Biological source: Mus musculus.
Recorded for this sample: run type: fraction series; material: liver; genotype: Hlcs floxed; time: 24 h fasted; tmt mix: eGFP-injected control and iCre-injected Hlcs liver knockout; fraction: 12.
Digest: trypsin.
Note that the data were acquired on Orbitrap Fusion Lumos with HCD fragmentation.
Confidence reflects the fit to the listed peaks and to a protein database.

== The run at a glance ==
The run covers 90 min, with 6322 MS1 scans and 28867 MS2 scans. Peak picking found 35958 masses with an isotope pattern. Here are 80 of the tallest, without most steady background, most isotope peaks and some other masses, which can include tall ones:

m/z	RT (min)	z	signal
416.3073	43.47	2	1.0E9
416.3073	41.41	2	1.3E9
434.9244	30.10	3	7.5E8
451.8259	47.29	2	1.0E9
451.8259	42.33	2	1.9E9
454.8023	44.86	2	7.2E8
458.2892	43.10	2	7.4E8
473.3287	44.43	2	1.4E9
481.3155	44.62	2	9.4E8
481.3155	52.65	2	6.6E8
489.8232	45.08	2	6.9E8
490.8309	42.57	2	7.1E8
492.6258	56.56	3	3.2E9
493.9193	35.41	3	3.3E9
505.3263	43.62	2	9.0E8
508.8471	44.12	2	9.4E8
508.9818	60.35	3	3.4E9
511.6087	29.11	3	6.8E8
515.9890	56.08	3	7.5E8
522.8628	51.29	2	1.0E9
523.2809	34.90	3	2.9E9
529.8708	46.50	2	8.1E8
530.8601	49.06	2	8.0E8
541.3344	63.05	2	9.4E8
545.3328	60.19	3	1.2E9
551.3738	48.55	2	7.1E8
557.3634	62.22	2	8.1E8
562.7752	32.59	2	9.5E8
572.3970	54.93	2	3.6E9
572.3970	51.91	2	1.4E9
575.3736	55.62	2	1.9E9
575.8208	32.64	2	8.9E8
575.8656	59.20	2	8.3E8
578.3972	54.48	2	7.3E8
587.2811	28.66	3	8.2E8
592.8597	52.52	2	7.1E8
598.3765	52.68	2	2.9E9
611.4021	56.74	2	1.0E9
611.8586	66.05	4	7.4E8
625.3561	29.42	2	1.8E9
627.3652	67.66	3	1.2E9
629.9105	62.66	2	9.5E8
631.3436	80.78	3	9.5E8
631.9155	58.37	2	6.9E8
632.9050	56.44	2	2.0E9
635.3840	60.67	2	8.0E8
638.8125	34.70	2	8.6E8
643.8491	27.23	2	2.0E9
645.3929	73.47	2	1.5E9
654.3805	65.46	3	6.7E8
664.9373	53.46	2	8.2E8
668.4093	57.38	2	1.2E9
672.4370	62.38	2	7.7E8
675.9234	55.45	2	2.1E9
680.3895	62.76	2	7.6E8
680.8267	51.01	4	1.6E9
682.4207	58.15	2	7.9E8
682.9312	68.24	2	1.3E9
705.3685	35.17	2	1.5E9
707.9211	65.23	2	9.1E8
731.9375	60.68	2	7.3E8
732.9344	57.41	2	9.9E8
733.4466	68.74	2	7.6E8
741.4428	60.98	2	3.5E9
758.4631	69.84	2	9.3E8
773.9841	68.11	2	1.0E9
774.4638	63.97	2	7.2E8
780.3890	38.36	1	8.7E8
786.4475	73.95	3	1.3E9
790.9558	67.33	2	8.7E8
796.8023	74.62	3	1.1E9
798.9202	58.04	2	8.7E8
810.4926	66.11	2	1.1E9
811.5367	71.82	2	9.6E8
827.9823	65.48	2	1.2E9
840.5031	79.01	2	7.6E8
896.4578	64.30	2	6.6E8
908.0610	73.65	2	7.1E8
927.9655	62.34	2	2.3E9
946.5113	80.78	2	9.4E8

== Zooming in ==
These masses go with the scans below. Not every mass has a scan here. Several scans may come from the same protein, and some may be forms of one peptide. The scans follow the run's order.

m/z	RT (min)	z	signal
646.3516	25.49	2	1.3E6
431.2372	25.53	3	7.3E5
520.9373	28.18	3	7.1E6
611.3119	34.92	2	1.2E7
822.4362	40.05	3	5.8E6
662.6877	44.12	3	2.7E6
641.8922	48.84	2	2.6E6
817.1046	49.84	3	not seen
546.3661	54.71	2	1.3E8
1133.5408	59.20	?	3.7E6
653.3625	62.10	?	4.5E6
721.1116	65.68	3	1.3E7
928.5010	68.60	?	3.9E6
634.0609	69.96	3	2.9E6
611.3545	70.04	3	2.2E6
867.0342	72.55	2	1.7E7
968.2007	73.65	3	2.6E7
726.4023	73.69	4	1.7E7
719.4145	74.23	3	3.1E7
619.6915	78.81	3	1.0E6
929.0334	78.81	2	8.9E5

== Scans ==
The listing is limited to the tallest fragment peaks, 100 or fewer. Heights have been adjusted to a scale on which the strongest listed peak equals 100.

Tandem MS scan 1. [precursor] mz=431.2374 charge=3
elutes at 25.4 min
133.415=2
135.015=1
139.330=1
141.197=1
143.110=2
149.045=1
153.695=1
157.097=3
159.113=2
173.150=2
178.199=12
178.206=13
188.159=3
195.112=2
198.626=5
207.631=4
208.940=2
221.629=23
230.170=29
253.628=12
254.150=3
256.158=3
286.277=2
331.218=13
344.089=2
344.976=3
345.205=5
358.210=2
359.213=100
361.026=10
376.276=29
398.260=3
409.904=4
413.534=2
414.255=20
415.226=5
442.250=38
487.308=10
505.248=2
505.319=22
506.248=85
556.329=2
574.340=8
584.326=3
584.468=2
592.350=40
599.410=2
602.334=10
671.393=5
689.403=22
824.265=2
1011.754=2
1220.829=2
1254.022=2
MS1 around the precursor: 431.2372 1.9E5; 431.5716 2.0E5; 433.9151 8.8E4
Call: (+229.16)-EM(+15.99)PPSEK(+229.16) (99%)
Protein: ATP-binding cassette sub-family F member 2 (Abcf2, Q99LE6)
Peak labels: 195.112 -> PP internal, 230.170 -> whole tag, 331.218 -> a1, 345.205 -> y4^2+, 359.213 -> b1, 376.276 -> y1, 409.904 -> p-CH4SO^3+, 442.250 -> b2-CH4SO, 487.308 -> y2-H2O, 505.319 -> y2, 506.248 -> b2, 574.340 -> y3-H2O, 592.350 -> y3, 671.393 -> y4-H2O, 689.403 -> y4

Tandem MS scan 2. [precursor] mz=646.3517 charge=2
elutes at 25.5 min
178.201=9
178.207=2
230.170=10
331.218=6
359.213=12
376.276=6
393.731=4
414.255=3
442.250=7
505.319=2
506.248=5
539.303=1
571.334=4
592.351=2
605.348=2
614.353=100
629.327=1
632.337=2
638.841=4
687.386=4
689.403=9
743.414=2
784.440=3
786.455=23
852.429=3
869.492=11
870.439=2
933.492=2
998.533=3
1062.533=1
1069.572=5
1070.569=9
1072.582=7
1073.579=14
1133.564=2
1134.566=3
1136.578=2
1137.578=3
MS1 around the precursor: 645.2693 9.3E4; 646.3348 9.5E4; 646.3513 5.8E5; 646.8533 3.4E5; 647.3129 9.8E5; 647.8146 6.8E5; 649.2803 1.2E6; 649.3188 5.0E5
Same neutral mass as scan 1, in a different charge state and at about the same time. Recurring here: that scan's b1, b2, y1, y2, y3 and y4.
Call: (+229.16)-EM(+15.99)PPSEK(+229.16) (99%)
Protein: ATP-binding cassette sub-family F member 2 (Abcf2, Q99LE6)
Peak labels: 230.170 -> whole tag, 331.218 -> a1, 359.213 -> b1, 376.276 -> y1, 393.731 -> y5^2+, 442.250 -> b2-CH4SO, 505.319 -> y2, 506.248 -> b2, 539.303 -> b3-CH4SO, 592.351 -> y3, 614.353 -> p-CH4SO^2+, 689.403 -> y4, 786.455 -> y5, 852.429 -> b6-CH4SO, 869.492 -> y6-CH4SO, 933.492 -> y6

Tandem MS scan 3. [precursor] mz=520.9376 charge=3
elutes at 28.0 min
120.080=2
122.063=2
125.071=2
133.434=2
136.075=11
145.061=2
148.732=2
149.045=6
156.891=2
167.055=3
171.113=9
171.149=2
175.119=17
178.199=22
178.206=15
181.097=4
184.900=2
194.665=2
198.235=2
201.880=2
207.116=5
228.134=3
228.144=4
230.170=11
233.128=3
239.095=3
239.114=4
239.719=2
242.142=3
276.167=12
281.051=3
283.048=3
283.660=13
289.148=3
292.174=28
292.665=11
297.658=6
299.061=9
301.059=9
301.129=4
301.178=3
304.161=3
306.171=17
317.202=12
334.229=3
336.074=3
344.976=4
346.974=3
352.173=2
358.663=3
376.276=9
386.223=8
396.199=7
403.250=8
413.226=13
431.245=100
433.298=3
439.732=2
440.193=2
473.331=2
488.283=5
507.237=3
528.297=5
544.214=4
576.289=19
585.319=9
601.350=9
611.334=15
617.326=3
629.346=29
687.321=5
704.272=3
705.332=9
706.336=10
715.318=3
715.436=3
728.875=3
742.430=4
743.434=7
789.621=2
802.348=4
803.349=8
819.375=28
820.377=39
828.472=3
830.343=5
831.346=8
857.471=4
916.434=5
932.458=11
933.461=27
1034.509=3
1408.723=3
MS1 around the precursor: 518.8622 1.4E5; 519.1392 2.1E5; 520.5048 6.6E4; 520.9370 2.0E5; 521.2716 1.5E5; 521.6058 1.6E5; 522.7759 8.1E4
Call: (+229.16)-SNPTLNEYHTR (99%)
Protein: Apolipoprotein A-I (Apoa1, Q00623)
Peak labels: 136.075 -> imm. Y, 175.119 -> y1, 207.116 -> y3^2+, 228.134 -> LN internal, 230.170 -> whole tag, 239.114 -> HT internal, 276.167 -> y2, 301.129 -> YH internal, 317.202 -> b1, 396.199 -> y3-NH3, 403.250 -> a2, 413.226 -> y3, 431.245 -> b2, 528.297 -> b3, 544.214 -> NEYH internal, 576.289 -> y4, 601.350 -> a4, 611.334 -> b4-H2O, 629.346 -> b4, 687.321 -> y5-H2O, 705.332 -> y5, 742.430 -> b5, 802.348 -> y6-NH3, 819.375 -> y6, 932.458 -> y7

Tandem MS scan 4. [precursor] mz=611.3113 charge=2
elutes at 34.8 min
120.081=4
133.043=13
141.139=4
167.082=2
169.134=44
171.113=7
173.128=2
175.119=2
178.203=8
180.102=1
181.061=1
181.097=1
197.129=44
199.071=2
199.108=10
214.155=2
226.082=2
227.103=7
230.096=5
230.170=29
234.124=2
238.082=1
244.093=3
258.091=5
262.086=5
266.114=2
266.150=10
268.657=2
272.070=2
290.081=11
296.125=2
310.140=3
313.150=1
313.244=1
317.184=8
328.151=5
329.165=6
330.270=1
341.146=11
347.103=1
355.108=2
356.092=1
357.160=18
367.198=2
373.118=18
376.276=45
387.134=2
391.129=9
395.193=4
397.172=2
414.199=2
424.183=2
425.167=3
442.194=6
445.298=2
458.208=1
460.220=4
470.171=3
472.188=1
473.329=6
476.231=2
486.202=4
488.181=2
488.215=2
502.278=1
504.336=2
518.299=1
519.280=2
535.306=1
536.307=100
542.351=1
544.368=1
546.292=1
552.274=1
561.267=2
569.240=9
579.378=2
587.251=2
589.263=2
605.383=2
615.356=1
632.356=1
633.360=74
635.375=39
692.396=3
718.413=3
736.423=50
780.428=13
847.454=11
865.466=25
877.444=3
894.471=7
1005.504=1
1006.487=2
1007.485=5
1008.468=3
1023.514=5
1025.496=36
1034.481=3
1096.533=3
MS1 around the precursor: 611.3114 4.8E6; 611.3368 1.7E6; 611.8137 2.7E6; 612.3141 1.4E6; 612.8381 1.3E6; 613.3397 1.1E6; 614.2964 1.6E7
Call: TPENFPC(+57.02)K(+229.16) (99%)
Protein: Plasminogen (Plg, P20918)
Peak labels: 120.081 -> imm. F, 133.043 -> imm. C(cam), 171.113 -> a2, 181.097 -> b2-H2O, 199.108 -> b2, 230.170 -> whole tag, 310.140 -> b3-H2O, 328.151 -> b3, 341.146 -> PEN internal, 376.276 -> y1, 414.199 -> a4, 424.183 -> b4-H2O, 425.167 -> b4-NH3, 442.194 -> b4, 488.215 -> PENF internal, 518.299 -> y2-H2O, 519.280 -> y2-NH3, 536.307 -> y2, 552.274 -> y7-NH3^2+, 561.267 -> a5, 589.263 -> b5, 633.360 -> y3, 780.428 -> y4, 877.444 -> y5-NH3, 894.471 -> y5, 1005.504 -> y6-H2O, 1006.487 -> y6-NH3, 1023.514 -> y6

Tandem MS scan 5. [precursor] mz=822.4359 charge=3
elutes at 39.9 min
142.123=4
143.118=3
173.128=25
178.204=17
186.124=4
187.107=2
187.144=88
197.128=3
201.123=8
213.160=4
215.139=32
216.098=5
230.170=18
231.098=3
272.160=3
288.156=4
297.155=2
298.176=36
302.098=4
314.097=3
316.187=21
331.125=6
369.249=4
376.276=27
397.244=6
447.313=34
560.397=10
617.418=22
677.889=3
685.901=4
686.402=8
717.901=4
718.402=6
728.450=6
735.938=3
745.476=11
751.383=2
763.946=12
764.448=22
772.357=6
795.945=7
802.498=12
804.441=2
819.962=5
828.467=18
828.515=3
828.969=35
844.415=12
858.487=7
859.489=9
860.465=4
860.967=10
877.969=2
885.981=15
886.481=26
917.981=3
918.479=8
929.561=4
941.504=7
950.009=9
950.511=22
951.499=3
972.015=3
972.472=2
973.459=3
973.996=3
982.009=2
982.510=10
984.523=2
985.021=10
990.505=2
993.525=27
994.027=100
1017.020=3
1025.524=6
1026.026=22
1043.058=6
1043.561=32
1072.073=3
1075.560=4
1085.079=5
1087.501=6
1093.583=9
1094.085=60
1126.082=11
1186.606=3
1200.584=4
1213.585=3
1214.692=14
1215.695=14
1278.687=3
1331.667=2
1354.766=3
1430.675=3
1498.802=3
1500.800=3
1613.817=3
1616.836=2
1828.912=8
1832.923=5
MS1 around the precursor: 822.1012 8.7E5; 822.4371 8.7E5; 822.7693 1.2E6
Call: TITVRGTIEAC(+57.02)ANAEIEIM(+15.99)K(+229.16) (25%)
Protein: Insulin-like growth factor 2 mRNA-binding protein 2 (Igf2bp2, Q5SF07), if the peptide is right
Peak labels: 187.144 -> a2, 197.128 -> b2-H2O, 215.139 -> b2, 230.170 -> whole tag, 272.160 -> GTI internal, 298.176 -> b3-H2O, 316.187 -> b3, 376.276 -> y1, 397.244 -> b4-H2O, 994.027 -> y16-CH4SO^2+, 1017.020 -> y16-H2O^2+, 1026.026 -> y16^2+, 1043.561 -> y17-CH4SO^2+, 1075.560 -> y17^2+, 1094.085 -> y18-CH4SO^2+, 1126.082 -> y18^2+

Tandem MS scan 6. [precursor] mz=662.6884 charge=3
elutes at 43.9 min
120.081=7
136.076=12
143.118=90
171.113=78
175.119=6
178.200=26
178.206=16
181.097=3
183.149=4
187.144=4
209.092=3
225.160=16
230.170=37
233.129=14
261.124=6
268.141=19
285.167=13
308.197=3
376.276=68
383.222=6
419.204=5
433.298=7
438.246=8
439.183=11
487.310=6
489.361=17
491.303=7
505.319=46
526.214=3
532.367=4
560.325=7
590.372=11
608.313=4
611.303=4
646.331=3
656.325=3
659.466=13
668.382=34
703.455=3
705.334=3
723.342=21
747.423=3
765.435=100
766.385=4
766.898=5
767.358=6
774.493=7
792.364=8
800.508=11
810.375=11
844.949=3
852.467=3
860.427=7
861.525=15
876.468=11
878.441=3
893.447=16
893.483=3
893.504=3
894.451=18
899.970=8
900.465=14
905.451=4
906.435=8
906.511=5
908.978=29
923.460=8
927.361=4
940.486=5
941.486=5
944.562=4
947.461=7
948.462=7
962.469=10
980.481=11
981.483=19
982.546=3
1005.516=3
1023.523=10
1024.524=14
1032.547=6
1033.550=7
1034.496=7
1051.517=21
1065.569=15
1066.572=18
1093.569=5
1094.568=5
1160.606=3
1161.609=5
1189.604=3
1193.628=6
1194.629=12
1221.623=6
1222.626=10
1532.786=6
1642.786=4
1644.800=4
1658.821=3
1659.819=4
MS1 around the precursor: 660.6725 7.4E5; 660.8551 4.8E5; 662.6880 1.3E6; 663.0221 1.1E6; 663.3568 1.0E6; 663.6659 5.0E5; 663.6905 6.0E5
Call: no reliable match

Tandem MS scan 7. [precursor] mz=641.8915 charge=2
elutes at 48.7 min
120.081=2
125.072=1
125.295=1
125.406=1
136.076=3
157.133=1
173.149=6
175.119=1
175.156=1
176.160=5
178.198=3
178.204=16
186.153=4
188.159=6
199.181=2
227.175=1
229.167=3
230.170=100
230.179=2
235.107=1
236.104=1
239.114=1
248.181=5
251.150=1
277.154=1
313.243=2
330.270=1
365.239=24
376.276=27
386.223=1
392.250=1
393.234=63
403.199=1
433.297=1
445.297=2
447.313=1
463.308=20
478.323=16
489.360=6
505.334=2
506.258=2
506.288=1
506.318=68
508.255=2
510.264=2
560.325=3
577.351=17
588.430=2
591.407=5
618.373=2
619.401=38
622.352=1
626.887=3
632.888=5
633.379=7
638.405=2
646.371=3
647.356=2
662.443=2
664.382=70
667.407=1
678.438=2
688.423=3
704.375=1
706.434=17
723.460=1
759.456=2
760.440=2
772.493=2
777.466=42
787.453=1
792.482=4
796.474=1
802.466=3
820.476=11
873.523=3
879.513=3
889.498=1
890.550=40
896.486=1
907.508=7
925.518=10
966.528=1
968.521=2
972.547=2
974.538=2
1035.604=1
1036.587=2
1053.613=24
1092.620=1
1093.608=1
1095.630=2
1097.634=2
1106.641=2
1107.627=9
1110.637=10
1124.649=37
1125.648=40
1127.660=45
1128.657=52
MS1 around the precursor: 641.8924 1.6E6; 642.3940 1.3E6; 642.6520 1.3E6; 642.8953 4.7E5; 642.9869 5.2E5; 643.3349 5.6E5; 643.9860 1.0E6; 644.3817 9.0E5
Call: (+229.16)-YLISNSK(+229.16) (99%)
Protein: DDB1- and CUL4-associated factor 11 (Dcaf11, Q91VU6)
Peak labels: 136.076 -> imm. Y, 199.181 -> LI-CO internal, 227.175 -> LI internal, 230.170 -> whole tag, 365.239 -> a1, 376.276 -> y1, 393.234 -> b1, 445.297 -> y2-H2O, 463.308 -> y2, 478.323 -> a2, 506.318 -> b2, 560.325 -> y3-NH3, 577.351 -> y3, 591.407 -> a3, 619.401 -> b3, 632.888 -> p-H2O^2+, 633.379 -> p-NH3^2+, 646.371 -> y4-H2O, 647.356 -> y4-NH3, 664.382 -> y4, 678.438 -> a4, 688.423 -> b4-H2O, 706.434 -> b4, 759.456 -> y5-H2O, 760.440 -> y5-NH3, 777.466 -> y5, 792.482 -> a5, 802.466 -> b5-H2O, 820.476 -> b5, 873.523 -> y6-NH3, 879.513 -> a6, 889.498 -> b6-H2O, 890.550 -> y6, 907.508 -> b6

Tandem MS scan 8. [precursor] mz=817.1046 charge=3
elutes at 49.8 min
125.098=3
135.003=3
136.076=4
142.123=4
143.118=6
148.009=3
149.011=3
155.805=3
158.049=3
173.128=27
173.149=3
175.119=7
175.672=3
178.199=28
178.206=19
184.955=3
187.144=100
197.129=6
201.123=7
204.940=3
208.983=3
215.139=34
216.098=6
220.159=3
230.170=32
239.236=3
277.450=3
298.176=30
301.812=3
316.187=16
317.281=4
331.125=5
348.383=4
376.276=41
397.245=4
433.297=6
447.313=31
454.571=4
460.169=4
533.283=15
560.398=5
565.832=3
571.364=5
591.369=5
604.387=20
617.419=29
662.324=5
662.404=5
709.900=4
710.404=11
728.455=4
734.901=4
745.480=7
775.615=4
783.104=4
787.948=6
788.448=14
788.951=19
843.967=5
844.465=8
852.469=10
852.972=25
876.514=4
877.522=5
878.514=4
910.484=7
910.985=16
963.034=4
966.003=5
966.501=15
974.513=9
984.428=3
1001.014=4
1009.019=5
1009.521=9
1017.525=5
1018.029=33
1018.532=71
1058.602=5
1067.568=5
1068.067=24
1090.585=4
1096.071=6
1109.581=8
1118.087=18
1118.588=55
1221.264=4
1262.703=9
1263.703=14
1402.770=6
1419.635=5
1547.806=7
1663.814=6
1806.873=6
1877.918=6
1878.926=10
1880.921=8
Call: TITVRGTIEAC(+57.02)ANAEIEIMK(+229.16) (65%)
Protein: Insulin-like growth factor 2 mRNA-binding protein 2 (Igf2bp2, Q5SF07), if the peptide is right
Peak labels: 187.144 -> a2, 197.129 -> b2-H2O, 215.139 -> b2, 230.170 -> whole tag, 298.176 -> b3-H2O, 316.187 -> b3, 376.276 -> y1, 397.245 -> b4-H2O, 1009.019 -> y16-H2O^2+, 1009.521 -> y16-NH3^2+, 1018.029 -> y16^2+, 1018.532 -> y16^2+ iso1, 1067.568 -> y17^2+, 1109.581 -> y18-NH3^2+, 1118.087 -> y18^2+

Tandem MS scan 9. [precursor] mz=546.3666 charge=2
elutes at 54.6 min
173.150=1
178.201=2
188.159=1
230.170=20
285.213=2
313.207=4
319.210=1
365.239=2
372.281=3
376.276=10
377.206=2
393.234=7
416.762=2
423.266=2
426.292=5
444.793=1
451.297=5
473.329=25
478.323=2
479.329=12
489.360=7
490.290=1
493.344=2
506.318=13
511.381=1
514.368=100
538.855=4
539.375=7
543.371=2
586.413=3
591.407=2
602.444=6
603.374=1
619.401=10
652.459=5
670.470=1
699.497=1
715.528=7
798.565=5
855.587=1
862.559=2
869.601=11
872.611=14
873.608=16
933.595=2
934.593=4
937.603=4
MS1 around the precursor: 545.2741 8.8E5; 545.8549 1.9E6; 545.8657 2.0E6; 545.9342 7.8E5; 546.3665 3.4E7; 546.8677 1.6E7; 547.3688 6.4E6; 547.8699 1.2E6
Call: VHRLPLK(+229.16) (45%); or VHLRPLK(+229.16) (20%)
Peak labels for the leading candidate: 230.170 -> whole tag, 365.239 -> a3, 376.276 -> y1, 393.234 -> b3, 478.323 -> a4, 489.360 -> y2, 506.318 -> b4, 586.413 -> y3, 603.374 -> b5, 699.497 -> y4

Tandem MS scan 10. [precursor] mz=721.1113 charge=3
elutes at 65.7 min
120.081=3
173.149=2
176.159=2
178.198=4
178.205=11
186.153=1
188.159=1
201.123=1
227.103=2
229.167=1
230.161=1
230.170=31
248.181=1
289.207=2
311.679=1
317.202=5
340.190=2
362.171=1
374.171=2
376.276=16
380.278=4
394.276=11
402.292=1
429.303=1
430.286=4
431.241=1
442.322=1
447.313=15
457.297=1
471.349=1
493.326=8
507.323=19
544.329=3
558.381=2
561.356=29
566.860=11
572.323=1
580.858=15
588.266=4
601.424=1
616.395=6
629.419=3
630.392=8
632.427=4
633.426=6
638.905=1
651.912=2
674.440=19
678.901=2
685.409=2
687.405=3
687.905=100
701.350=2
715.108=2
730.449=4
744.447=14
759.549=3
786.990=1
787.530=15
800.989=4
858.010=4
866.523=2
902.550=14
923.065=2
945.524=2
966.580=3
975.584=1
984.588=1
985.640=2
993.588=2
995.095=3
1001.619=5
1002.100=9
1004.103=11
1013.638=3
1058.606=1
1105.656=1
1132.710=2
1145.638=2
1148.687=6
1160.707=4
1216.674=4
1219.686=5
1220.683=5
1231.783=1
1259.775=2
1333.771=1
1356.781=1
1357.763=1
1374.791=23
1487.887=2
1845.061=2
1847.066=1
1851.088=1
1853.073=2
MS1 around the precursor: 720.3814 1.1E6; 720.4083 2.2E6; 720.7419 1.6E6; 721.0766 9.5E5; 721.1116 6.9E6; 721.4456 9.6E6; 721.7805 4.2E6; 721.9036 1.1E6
Call: (+229.16)-SLK(+229.16)PEFVDIINAK(+229.16) (99%)
Protein: Triosephosphate isomerase (Tpi1, P17751)
Peak labels: 120.081 -> imm. F, 227.103 -> PE internal, 230.170 -> whole tag, 289.207 -> a1, 317.202 -> b1, 362.171 -> FVD internal, 374.171 -> PEF internal, 376.276 -> y1, 394.276 -> b3^2+, 402.292 -> a2, 429.303 -> y2-H2O, 430.286 -> b2, 447.313 -> y2, 471.349 -> LK(+229.16) internal, 507.323 -> b5^2+, 544.329 -> y3-NH3, 561.356 -> y3, 580.858 -> b6^2+, 588.266 -> PEFVD internal, 630.392 -> b7^2+, 674.440 -> y4, 678.901 -> b8-H2O^2+, 687.905 -> b8^2+, 701.350 -> PEFVDI internal, 715.108 -> p-H2O^3+, 744.447 -> b9^2+, 759.549 -> a3, 800.989 -> b10^2+, 858.010 -> b11^2+, 866.523 -> y11^2+, 902.550 -> y6, 923.065 -> y12^2+, 984.588 -> y7-NH3, 985.640 -> a5, 1001.619 -> y7, 1013.638 -> b5, 1132.710 -> a6, 1148.687 -> y8, 1160.707 -> b6, 1231.783 -> a7, 1259.775 -> b7, 1356.781 -> b8-H2O, 1374.791 -> b8, 1487.887 -> b9

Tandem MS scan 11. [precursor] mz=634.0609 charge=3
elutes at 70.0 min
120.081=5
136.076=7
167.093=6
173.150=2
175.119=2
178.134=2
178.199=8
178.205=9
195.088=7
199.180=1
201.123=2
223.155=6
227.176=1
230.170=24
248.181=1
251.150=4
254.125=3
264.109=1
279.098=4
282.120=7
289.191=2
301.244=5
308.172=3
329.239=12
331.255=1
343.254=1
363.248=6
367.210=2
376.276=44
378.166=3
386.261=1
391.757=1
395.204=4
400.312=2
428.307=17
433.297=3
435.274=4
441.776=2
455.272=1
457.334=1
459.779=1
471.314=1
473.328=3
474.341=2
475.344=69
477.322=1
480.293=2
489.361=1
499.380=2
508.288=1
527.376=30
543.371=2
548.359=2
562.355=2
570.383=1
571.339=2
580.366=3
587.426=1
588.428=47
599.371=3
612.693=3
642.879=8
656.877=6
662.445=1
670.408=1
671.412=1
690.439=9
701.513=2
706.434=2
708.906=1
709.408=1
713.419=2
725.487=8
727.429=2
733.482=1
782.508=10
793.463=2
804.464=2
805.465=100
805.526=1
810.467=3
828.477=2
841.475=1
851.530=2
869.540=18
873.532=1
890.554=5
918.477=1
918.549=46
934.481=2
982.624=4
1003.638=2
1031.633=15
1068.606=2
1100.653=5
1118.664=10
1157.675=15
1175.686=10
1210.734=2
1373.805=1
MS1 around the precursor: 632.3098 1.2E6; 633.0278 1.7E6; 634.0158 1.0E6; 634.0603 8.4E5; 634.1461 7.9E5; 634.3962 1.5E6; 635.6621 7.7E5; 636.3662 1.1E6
Call: (+229.16)-VVVYDLLSGHIVK(+229.16) (99%)
Protein: DDB1- and CUL4-associated factor 11 (Dcaf11, Q91VU6)
Peak labels: 136.076 -> imm. Y, 167.093 -> GH-CO internal, 195.088 -> GH internal, 199.180 -> LL-CO internal, 201.123 -> LS internal, 223.155 -> HI-CO internal, 227.176 -> LL internal, 230.170 -> whole tag, 251.150 -> HI internal, 264.109 -> SGH-H2O internal, 279.098 -> YD internal, 282.120 -> SGH internal, 301.244 -> a1, 308.172 -> GHI internal, 329.239 -> b1, 363.248 -> y4^2+, 376.276 -> y1, 378.166 -> VYD internal, 391.757 -> y5^2+, 395.204 -> LSGH internal, 400.312 -> a2, 428.307 -> b2, 435.274 -> y6^2+, 457.334 -> y2-H2O, 475.344 -> y2, 499.380 -> a3, 527.376 -> b3, 548.359 -> y8^2+, 588.428 -> y3, 656.877 -> b10^2+, 662.445 -> a4, 690.439 -> b4, 713.419 -> b11^2+, 725.487 -> y4, 782.508 -> y5, 805.465 -> b5, 851.530 -> y6-H2O, 869.540 -> y6, 890.554 -> a6, 918.549 -> b6, 982.624 -> y7, 1003.638 -> a7, 1031.633 -> b7, 1100.653 -> b8-H2O, 1118.664 -> b8, 1157.675 -> b9-H2O, 1175.686 -> b9, 1210.734 -> y9, 1373.805 -> y10

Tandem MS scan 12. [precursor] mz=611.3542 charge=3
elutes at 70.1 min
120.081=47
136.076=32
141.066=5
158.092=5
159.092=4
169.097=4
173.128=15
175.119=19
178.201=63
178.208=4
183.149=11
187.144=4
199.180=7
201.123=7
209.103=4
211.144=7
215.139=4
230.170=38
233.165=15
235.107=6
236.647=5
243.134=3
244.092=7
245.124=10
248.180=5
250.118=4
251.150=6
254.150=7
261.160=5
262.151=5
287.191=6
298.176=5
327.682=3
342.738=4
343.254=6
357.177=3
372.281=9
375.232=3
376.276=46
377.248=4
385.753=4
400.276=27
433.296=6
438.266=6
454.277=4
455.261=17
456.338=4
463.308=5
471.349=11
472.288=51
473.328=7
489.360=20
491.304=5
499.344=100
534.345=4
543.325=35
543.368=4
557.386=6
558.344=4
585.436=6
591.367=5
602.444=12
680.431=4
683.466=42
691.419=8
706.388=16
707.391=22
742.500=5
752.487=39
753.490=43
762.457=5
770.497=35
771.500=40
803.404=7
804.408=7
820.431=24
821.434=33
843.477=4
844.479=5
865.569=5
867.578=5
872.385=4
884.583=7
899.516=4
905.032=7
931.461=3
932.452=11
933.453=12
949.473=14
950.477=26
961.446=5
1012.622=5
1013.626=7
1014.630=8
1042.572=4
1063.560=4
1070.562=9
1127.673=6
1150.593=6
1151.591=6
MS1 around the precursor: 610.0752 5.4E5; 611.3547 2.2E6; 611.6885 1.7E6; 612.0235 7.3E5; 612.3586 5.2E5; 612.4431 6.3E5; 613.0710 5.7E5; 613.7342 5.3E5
Call: (+229.16)-GLVIASLENYAPLSR (99%)
Protein: Cytochrome b-c1 complex subunit 2, mitochondrial (Uqcrc2, Q9DB77)
Peak labels: 136.076 -> imm. Y, 158.092 -> y1-NH3, 169.097 -> AP internal, 173.128 -> SL-CO internal, 175.119 -> y1, 183.149 -> PL-CO internal, 201.123 -> SL internal, 211.144 -> PL internal, 215.139 -> LE-CO internal, 230.170 -> whole tag, 235.107 -> YA internal, 236.647 -> y4^2+, 243.134 -> LE internal, 244.092 -> EN internal, 245.124 -> y2-NH3, 262.151 -> y2, 287.191 -> b1, 298.176 -> PLS internal, 357.177 -> LEN internal, 372.281 -> a2, 375.232 -> y3, 400.276 -> b2, 454.277 -> y4-H2O, 455.261 -> y4-NH3, 471.349 -> a3, 472.288 -> y4, 499.344 -> b3, 543.325 -> y5, 683.466 -> b5, 706.388 -> y6, 742.500 -> a6, 752.487 -> b6-H2O, 770.497 -> b6, 803.404 -> y7-NH3, 820.431 -> y7, 865.569 -> b7-H2O, 931.461 -> y8-H2O, 932.452 -> y8-NH3, 933.453 -> y8-NH3 iso1, 949.473 -> y8, 1012.622 -> b8

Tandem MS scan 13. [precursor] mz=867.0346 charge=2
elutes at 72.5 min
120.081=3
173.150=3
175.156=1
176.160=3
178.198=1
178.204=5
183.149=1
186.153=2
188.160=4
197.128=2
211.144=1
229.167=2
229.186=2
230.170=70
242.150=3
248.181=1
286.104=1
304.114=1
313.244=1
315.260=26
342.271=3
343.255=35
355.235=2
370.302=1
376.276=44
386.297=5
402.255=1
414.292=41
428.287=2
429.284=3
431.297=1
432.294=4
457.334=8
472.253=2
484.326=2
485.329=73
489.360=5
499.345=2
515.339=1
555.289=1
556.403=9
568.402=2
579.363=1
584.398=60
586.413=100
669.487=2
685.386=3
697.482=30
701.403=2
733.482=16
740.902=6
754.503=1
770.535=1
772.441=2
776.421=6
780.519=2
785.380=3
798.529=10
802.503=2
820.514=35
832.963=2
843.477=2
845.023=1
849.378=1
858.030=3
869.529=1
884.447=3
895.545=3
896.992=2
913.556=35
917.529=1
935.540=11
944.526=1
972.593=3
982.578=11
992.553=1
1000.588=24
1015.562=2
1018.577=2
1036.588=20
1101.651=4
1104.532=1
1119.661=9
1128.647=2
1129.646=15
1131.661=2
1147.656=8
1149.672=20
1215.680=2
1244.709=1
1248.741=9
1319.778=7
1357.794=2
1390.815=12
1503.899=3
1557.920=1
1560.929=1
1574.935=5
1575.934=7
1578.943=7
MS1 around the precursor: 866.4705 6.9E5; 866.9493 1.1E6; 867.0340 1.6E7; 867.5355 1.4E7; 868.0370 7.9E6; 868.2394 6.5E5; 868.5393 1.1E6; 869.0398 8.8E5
Call: (+229.16)-IAAVLTDSFPLK(+229.16) (99%)
Protein: Alpha-tocopherol transfer protein (Ttpa, Q8BWP5)
Peak labels: 120.081 -> imm. F, 183.149 -> PL-CO internal, 211.144 -> PL internal, 230.170 -> whole tag, 242.150 -> AAV internal, 286.104 -> TDS-H2O internal, 304.114 -> TDS internal, 315.260 -> a1, 343.255 -> b1, 355.235 -> AAVL internal, 376.276 -> y1, 386.297 -> a2, 414.292 -> b2, 457.334 -> a3, 485.329 -> b3, 489.360 -> y2, 556.403 -> a4, 568.402 -> y3-H2O, 584.398 -> b4, 586.413 -> y3, 669.487 -> a5, 697.482 -> b5, 733.482 -> y4, 770.535 -> a6, 780.519 -> b6-H2O, 798.529 -> b6, 802.503 -> y5-H2O, 820.514 -> y5, 858.030 -> p-H2O^2+, 895.545 -> b7-H2O, 913.556 -> b7, 917.529 -> y6-H2O, 935.540 -> y6, 972.593 -> a8, 982.578 -> b8-H2O, 1000.588 -> b8, 1018.577 -> y7-H2O, 1036.588 -> y7, 1119.661 -> a9, 1129.646 -> b9-H2O, 1131.661 -> y8-H2O, 1147.656 -> b9, 1149.672 -> y8, 1244.709 -> b10, 1248.741 -> y9, 1319.778 -> y10, 1357.794 -> b11, 1390.815 -> y11

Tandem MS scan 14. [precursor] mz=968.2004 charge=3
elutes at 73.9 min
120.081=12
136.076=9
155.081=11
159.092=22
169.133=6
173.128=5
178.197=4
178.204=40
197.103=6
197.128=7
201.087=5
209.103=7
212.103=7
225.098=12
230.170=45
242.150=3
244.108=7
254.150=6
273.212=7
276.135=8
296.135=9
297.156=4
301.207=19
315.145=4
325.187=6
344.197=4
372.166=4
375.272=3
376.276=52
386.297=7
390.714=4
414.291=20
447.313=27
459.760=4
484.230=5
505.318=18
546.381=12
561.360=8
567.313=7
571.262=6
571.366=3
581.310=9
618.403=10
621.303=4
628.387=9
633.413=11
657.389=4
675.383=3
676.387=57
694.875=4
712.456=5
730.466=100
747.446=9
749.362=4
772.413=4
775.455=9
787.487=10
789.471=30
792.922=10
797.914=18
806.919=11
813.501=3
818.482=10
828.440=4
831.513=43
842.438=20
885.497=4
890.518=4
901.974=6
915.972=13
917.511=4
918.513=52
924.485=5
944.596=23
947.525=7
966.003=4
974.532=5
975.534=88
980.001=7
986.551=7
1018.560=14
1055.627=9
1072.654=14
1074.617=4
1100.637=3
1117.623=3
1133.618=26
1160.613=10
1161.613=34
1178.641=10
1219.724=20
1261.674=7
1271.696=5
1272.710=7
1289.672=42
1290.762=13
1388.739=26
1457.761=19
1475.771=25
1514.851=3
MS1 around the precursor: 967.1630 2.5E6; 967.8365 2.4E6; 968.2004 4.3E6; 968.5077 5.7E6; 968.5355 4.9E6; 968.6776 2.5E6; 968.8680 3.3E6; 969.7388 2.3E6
Call: (+229.16)-AIFDLEGWQVSHAFQITPSVAK(+229.16) (99%)
Protein: Alpha-tocopherol transfer protein (Ttpa, Q8BWP5)
Peak labels: 120.081 -> imm. F, 159.092 -> imm. W, 197.103 -> SH-CO internal, 209.103 -> HA internal, 225.098 -> SH internal, 230.170 -> whole tag, 242.150 -> QI internal, 244.108 -> GW internal, 273.212 -> a1, 276.135 -> FQ internal, 296.135 -> SHA internal, 301.207 -> b1, 315.145 -> WQ internal, 372.166 -> GWQ internal, 376.276 -> y1, 386.297 -> a2, 414.291 -> b2, 447.313 -> y2, 484.230 -> HAFQ internal, 546.381 -> y3, 561.360 -> b3, 633.413 -> y4, 676.387 -> b4, 712.456 -> y5-H2O, 730.466 -> y5, 789.471 -> b5, 797.914 -> b12-H2O^2+, 806.919 -> b12^2+, 813.501 -> y6-H2O, 831.513 -> y6, 842.438 -> b13^2+, 890.518 -> a6, 915.972 -> b14^2+, 918.513 -> b6, 944.596 -> y7, 975.534 -> b7, 980.001 -> b15^2+, 1055.627 -> y8-NH3, 1072.654 -> y8, 1133.618 -> a8, 1161.613 -> b8, 1219.724 -> y9, 1261.674 -> a9, 1289.672 -> b9, 1290.762 -> y10, 1388.739 -> b10, 1457.761 -> b11-H2O, 1475.771 -> b11, 1514.851 -> y12

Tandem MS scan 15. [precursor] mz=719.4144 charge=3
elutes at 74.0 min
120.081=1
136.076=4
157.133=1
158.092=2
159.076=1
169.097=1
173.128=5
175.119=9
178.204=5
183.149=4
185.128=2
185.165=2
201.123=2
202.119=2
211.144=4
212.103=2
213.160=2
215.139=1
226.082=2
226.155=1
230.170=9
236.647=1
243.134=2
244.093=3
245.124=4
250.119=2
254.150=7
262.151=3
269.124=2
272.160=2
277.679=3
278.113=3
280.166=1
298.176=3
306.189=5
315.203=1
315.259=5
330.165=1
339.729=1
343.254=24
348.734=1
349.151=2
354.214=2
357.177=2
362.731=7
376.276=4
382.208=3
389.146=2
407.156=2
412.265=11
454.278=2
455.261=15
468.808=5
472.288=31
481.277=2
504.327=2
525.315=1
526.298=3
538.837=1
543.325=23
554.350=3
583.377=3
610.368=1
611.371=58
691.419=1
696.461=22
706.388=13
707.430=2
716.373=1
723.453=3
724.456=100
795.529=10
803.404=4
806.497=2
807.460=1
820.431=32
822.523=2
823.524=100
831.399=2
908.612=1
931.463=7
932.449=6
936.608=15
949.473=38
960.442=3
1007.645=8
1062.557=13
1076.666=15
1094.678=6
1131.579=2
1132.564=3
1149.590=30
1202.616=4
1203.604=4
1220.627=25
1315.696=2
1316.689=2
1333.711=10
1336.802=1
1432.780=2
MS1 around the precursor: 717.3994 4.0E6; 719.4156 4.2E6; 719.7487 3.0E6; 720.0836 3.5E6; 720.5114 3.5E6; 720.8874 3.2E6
Compared with scan 12, the neutral mass is about 324.18 Da heavier. The peaks in common include that scan's y1, y2, y4, y4^2+, y5, y6, y7 and y8. Shifted by that mass: that scan's b1 to 611.371 (b4 here), b2 to 724.456 (b5 here), b3 to 823.524 (b6 here), b5 to 1007.645 (b8 here), b6 to 1094.678 (b9 here).
Call: (+229.16)-LPNGLVIASLENYAPLSR (99%)
Protein: Cytochrome b-c1 complex subunit 2, mitochondrial (Uqcrc2, Q9DB77)
Peak labels: 136.076 -> imm. Y, 157.133 -> IA-CO internal, 158.092 -> y1-NH3, 159.076 -> AS internal, 169.097 -> AP internal, 173.128 -> SL-CO internal, 175.119 -> y1, 183.149 -> PL-CO internal, 185.128 -> IA internal, 185.165 -> LV-CO internal, 201.123 -> SL internal, 211.144 -> PL internal, 212.103 -> PN internal, 213.160 -> LV internal, 215.139 -> LE-CO internal, 226.082 -> EN-H2O internal, 230.170 -> whole tag, 236.647 -> y4^2+, 243.134 -> LE internal, 244.093 -> EN internal, 245.124 -> y2-NH3, 250.119 -> NY-CO internal, 254.150 -> IAS-H2O internal, 262.151 -> y2, 269.124 -> PNG internal, 272.160 -> IAS internal, 278.113 -> NY internal, 280.166 -> PLS-H2O internal, 298.176 -> PLS internal, 315.259 -> a1, 330.165 -> SLE internal, 343.254 -> b1, 349.151 -> NYA internal, 357.177 -> LEN internal, 382.208 -> PNGL internal, 389.146 -> ENY-H2O internal, 407.156 -> ENY internal, 454.278 -> y4-H2O, 455.261 -> y4-NH3, 472.288 -> y4, 481.277 -> PNGLV internal, 525.315 -> y5-H2O, 526.298 -> y5-NH3, 543.325 -> y5, 554.350 -> b3, 583.377 -> a4, 611.371 -> b4, 696.461 -> a5, 706.388 -> y6, 707.430 -> b5-NH3, 724.456 -> b5, 795.529 -> a6, 803.404 -> y7-NH3, 806.497 -> b6-NH3, 820.431 -> y7, 823.524 -> b6, 908.612 -> a7, 931.463 -> y8-H2O, 932.449 -> y8-NH3, 936.608 -> b7, 949.473 -> y8, 1007.645 -> b8, 1062.557 -> y9, 1076.666 -> b9-H2O, 1094.678 -> b9, 1131.579 -> y10-H2O, 1132.564 -> y10-NH3, 1149.590 -> y10, 1202.616 -> y11-H2O, 1203.604 -> y11-NH3, 1220.627 -> y11, 1315.696 -> y12-H2O, 1316.689 -> y12-NH3, 1333.711 -> y12, 1336.802 -> b11, 1432.780 -> y13

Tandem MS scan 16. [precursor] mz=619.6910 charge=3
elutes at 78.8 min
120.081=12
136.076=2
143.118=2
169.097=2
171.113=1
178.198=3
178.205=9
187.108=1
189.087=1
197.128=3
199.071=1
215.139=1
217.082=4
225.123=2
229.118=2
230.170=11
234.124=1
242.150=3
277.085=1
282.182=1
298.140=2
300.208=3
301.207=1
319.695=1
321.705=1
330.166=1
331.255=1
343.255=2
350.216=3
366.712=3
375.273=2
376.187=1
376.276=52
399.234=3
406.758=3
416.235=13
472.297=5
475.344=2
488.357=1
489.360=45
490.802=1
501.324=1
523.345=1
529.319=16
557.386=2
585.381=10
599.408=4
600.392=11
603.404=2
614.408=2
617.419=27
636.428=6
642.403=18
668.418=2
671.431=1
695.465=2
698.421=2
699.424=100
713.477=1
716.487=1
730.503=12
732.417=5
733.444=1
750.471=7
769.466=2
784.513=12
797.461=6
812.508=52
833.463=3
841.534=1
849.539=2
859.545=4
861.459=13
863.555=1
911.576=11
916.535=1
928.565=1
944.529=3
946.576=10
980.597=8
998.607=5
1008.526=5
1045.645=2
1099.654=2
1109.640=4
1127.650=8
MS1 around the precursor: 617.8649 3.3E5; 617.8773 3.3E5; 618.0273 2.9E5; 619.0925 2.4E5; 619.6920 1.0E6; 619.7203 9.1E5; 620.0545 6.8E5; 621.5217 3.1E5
Call: (+229.16)-LEIM(+15.99)EFVNFLK(+229.16) (99%)
Protein: Mitochondrial inner membrane m-AAA protease component AFG3L2 (Afg3l2, Q8JZQ2) (or a close relative)
Peak labels: 120.081 -> imm. F, 230.170 -> whole tag, 343.255 -> b1, 376.187 -> EFV internal, 376.276 -> y1, 472.297 -> b2, 489.360 -> y2, 557.386 -> a3, 585.381 -> b3, 636.428 -> y3, 668.418 -> b4-CH4SO, 732.417 -> b4, 733.444 -> y4-NH3, 750.471 -> y4, 797.461 -> b5-CH4SO, 833.463 -> a5, 849.539 -> y5, 861.459 -> b5, 944.529 -> b6-CH4SO, 1008.526 -> b6
Looks chimeric with: (+229.16)-ADLLGIVSELQLK(+229.16) [z=3] - 416.235 -> b2, 529.319 -> b3, 617.419 -> y3, 642.403 -> b4, 699.424 -> b5, 730.503 -> y4, 812.508 -> b6, 859.545 -> y5, 911.576 -> b7, 946.576 -> y6, 998.607 -> b8, 1045.645 -> y7, 1127.650 -> b9

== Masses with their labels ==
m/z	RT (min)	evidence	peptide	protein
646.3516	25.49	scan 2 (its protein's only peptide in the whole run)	(+229.16)-EM(+15.99)PPSEK(+229.16)	Abcf2 (rests on one peptide)
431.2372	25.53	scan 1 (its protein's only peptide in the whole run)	(+229.16)-EM(+15.99)PPSEK(+229.16)	Abcf2 (rests on one peptide)
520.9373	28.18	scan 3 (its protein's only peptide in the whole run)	(+229.16)-SNPTLNEYHTR	Apoa1 (rests on one peptide)
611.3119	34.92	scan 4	TPENFPC(+57.02)K(+229.16)	Plg
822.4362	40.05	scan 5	TITVRGTIEAC(+57.02)ANAEIEIM(+15.99)K(+229.16) (only a guess)	Igf2bp2, if the peptide is right
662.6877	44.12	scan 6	unknown	-
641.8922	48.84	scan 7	(+229.16)-YLISNSK(+229.16)	Dcaf11
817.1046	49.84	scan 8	TITVRGTIEAC(+57.02)ANAEIEIMK(+229.16) (uncertain)	Igf2bp2, if the peptide is right
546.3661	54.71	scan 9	VHRLPLK(+229.16) (only a guess)	-
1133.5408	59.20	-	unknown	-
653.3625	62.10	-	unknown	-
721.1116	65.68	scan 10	(+229.16)-SLK(+229.16)PEFVDIINAK(+229.16)	Tpi1
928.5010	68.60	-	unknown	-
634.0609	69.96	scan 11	(+229.16)-VVVYDLLSGHIVK(+229.16)	Dcaf11
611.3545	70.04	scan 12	(+229.16)-GLVIASLENYAPLSR	Uqcrc2
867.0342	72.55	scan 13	(+229.16)-IAAVLTDSFPLK(+229.16)	Ttpa
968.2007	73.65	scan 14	(+229.16)-AIFDLEGWQVSHAFQITPSVAK(+229.16)	Ttpa
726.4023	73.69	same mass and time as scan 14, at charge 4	(+229.16)-AIFDLEGWQVSHAFQITPSVAK(+229.16)	Ttpa
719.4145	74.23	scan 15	(+229.16)-LPNGLVIASLENYAPLSR	Uqcrc2
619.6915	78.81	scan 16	(+229.16)-LEIM(+15.99)EFVNFLK(+229.16)	Afg3l2 (or a close relative)
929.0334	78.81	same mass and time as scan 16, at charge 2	(+229.16)-LEIM(+15.99)EFVNFLK(+229.16)	Afg3l2 (or a close relative)

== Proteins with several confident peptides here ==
- Scans 7 and 11: 2 peptides of DDB1- and CUL4-associated factor 11 (Dcaf11, Q91VU6). These scans cover residues 369-375 and 465-477 of its 549 residues.
- Scans 12 and 15: 2 peptides of Cytochrome b-c1 complex subunit 2, mitochondrial (Uqcrc2, Q9DB77). These scans cover residues 43-60 of its 453 residues.
- Scans 13 and 14: 2 peptides of Alpha-tocopherol transfer protein (Ttpa, Q8BWP5). These scans cover residues 156-177 and 179-190 of its 278 residues.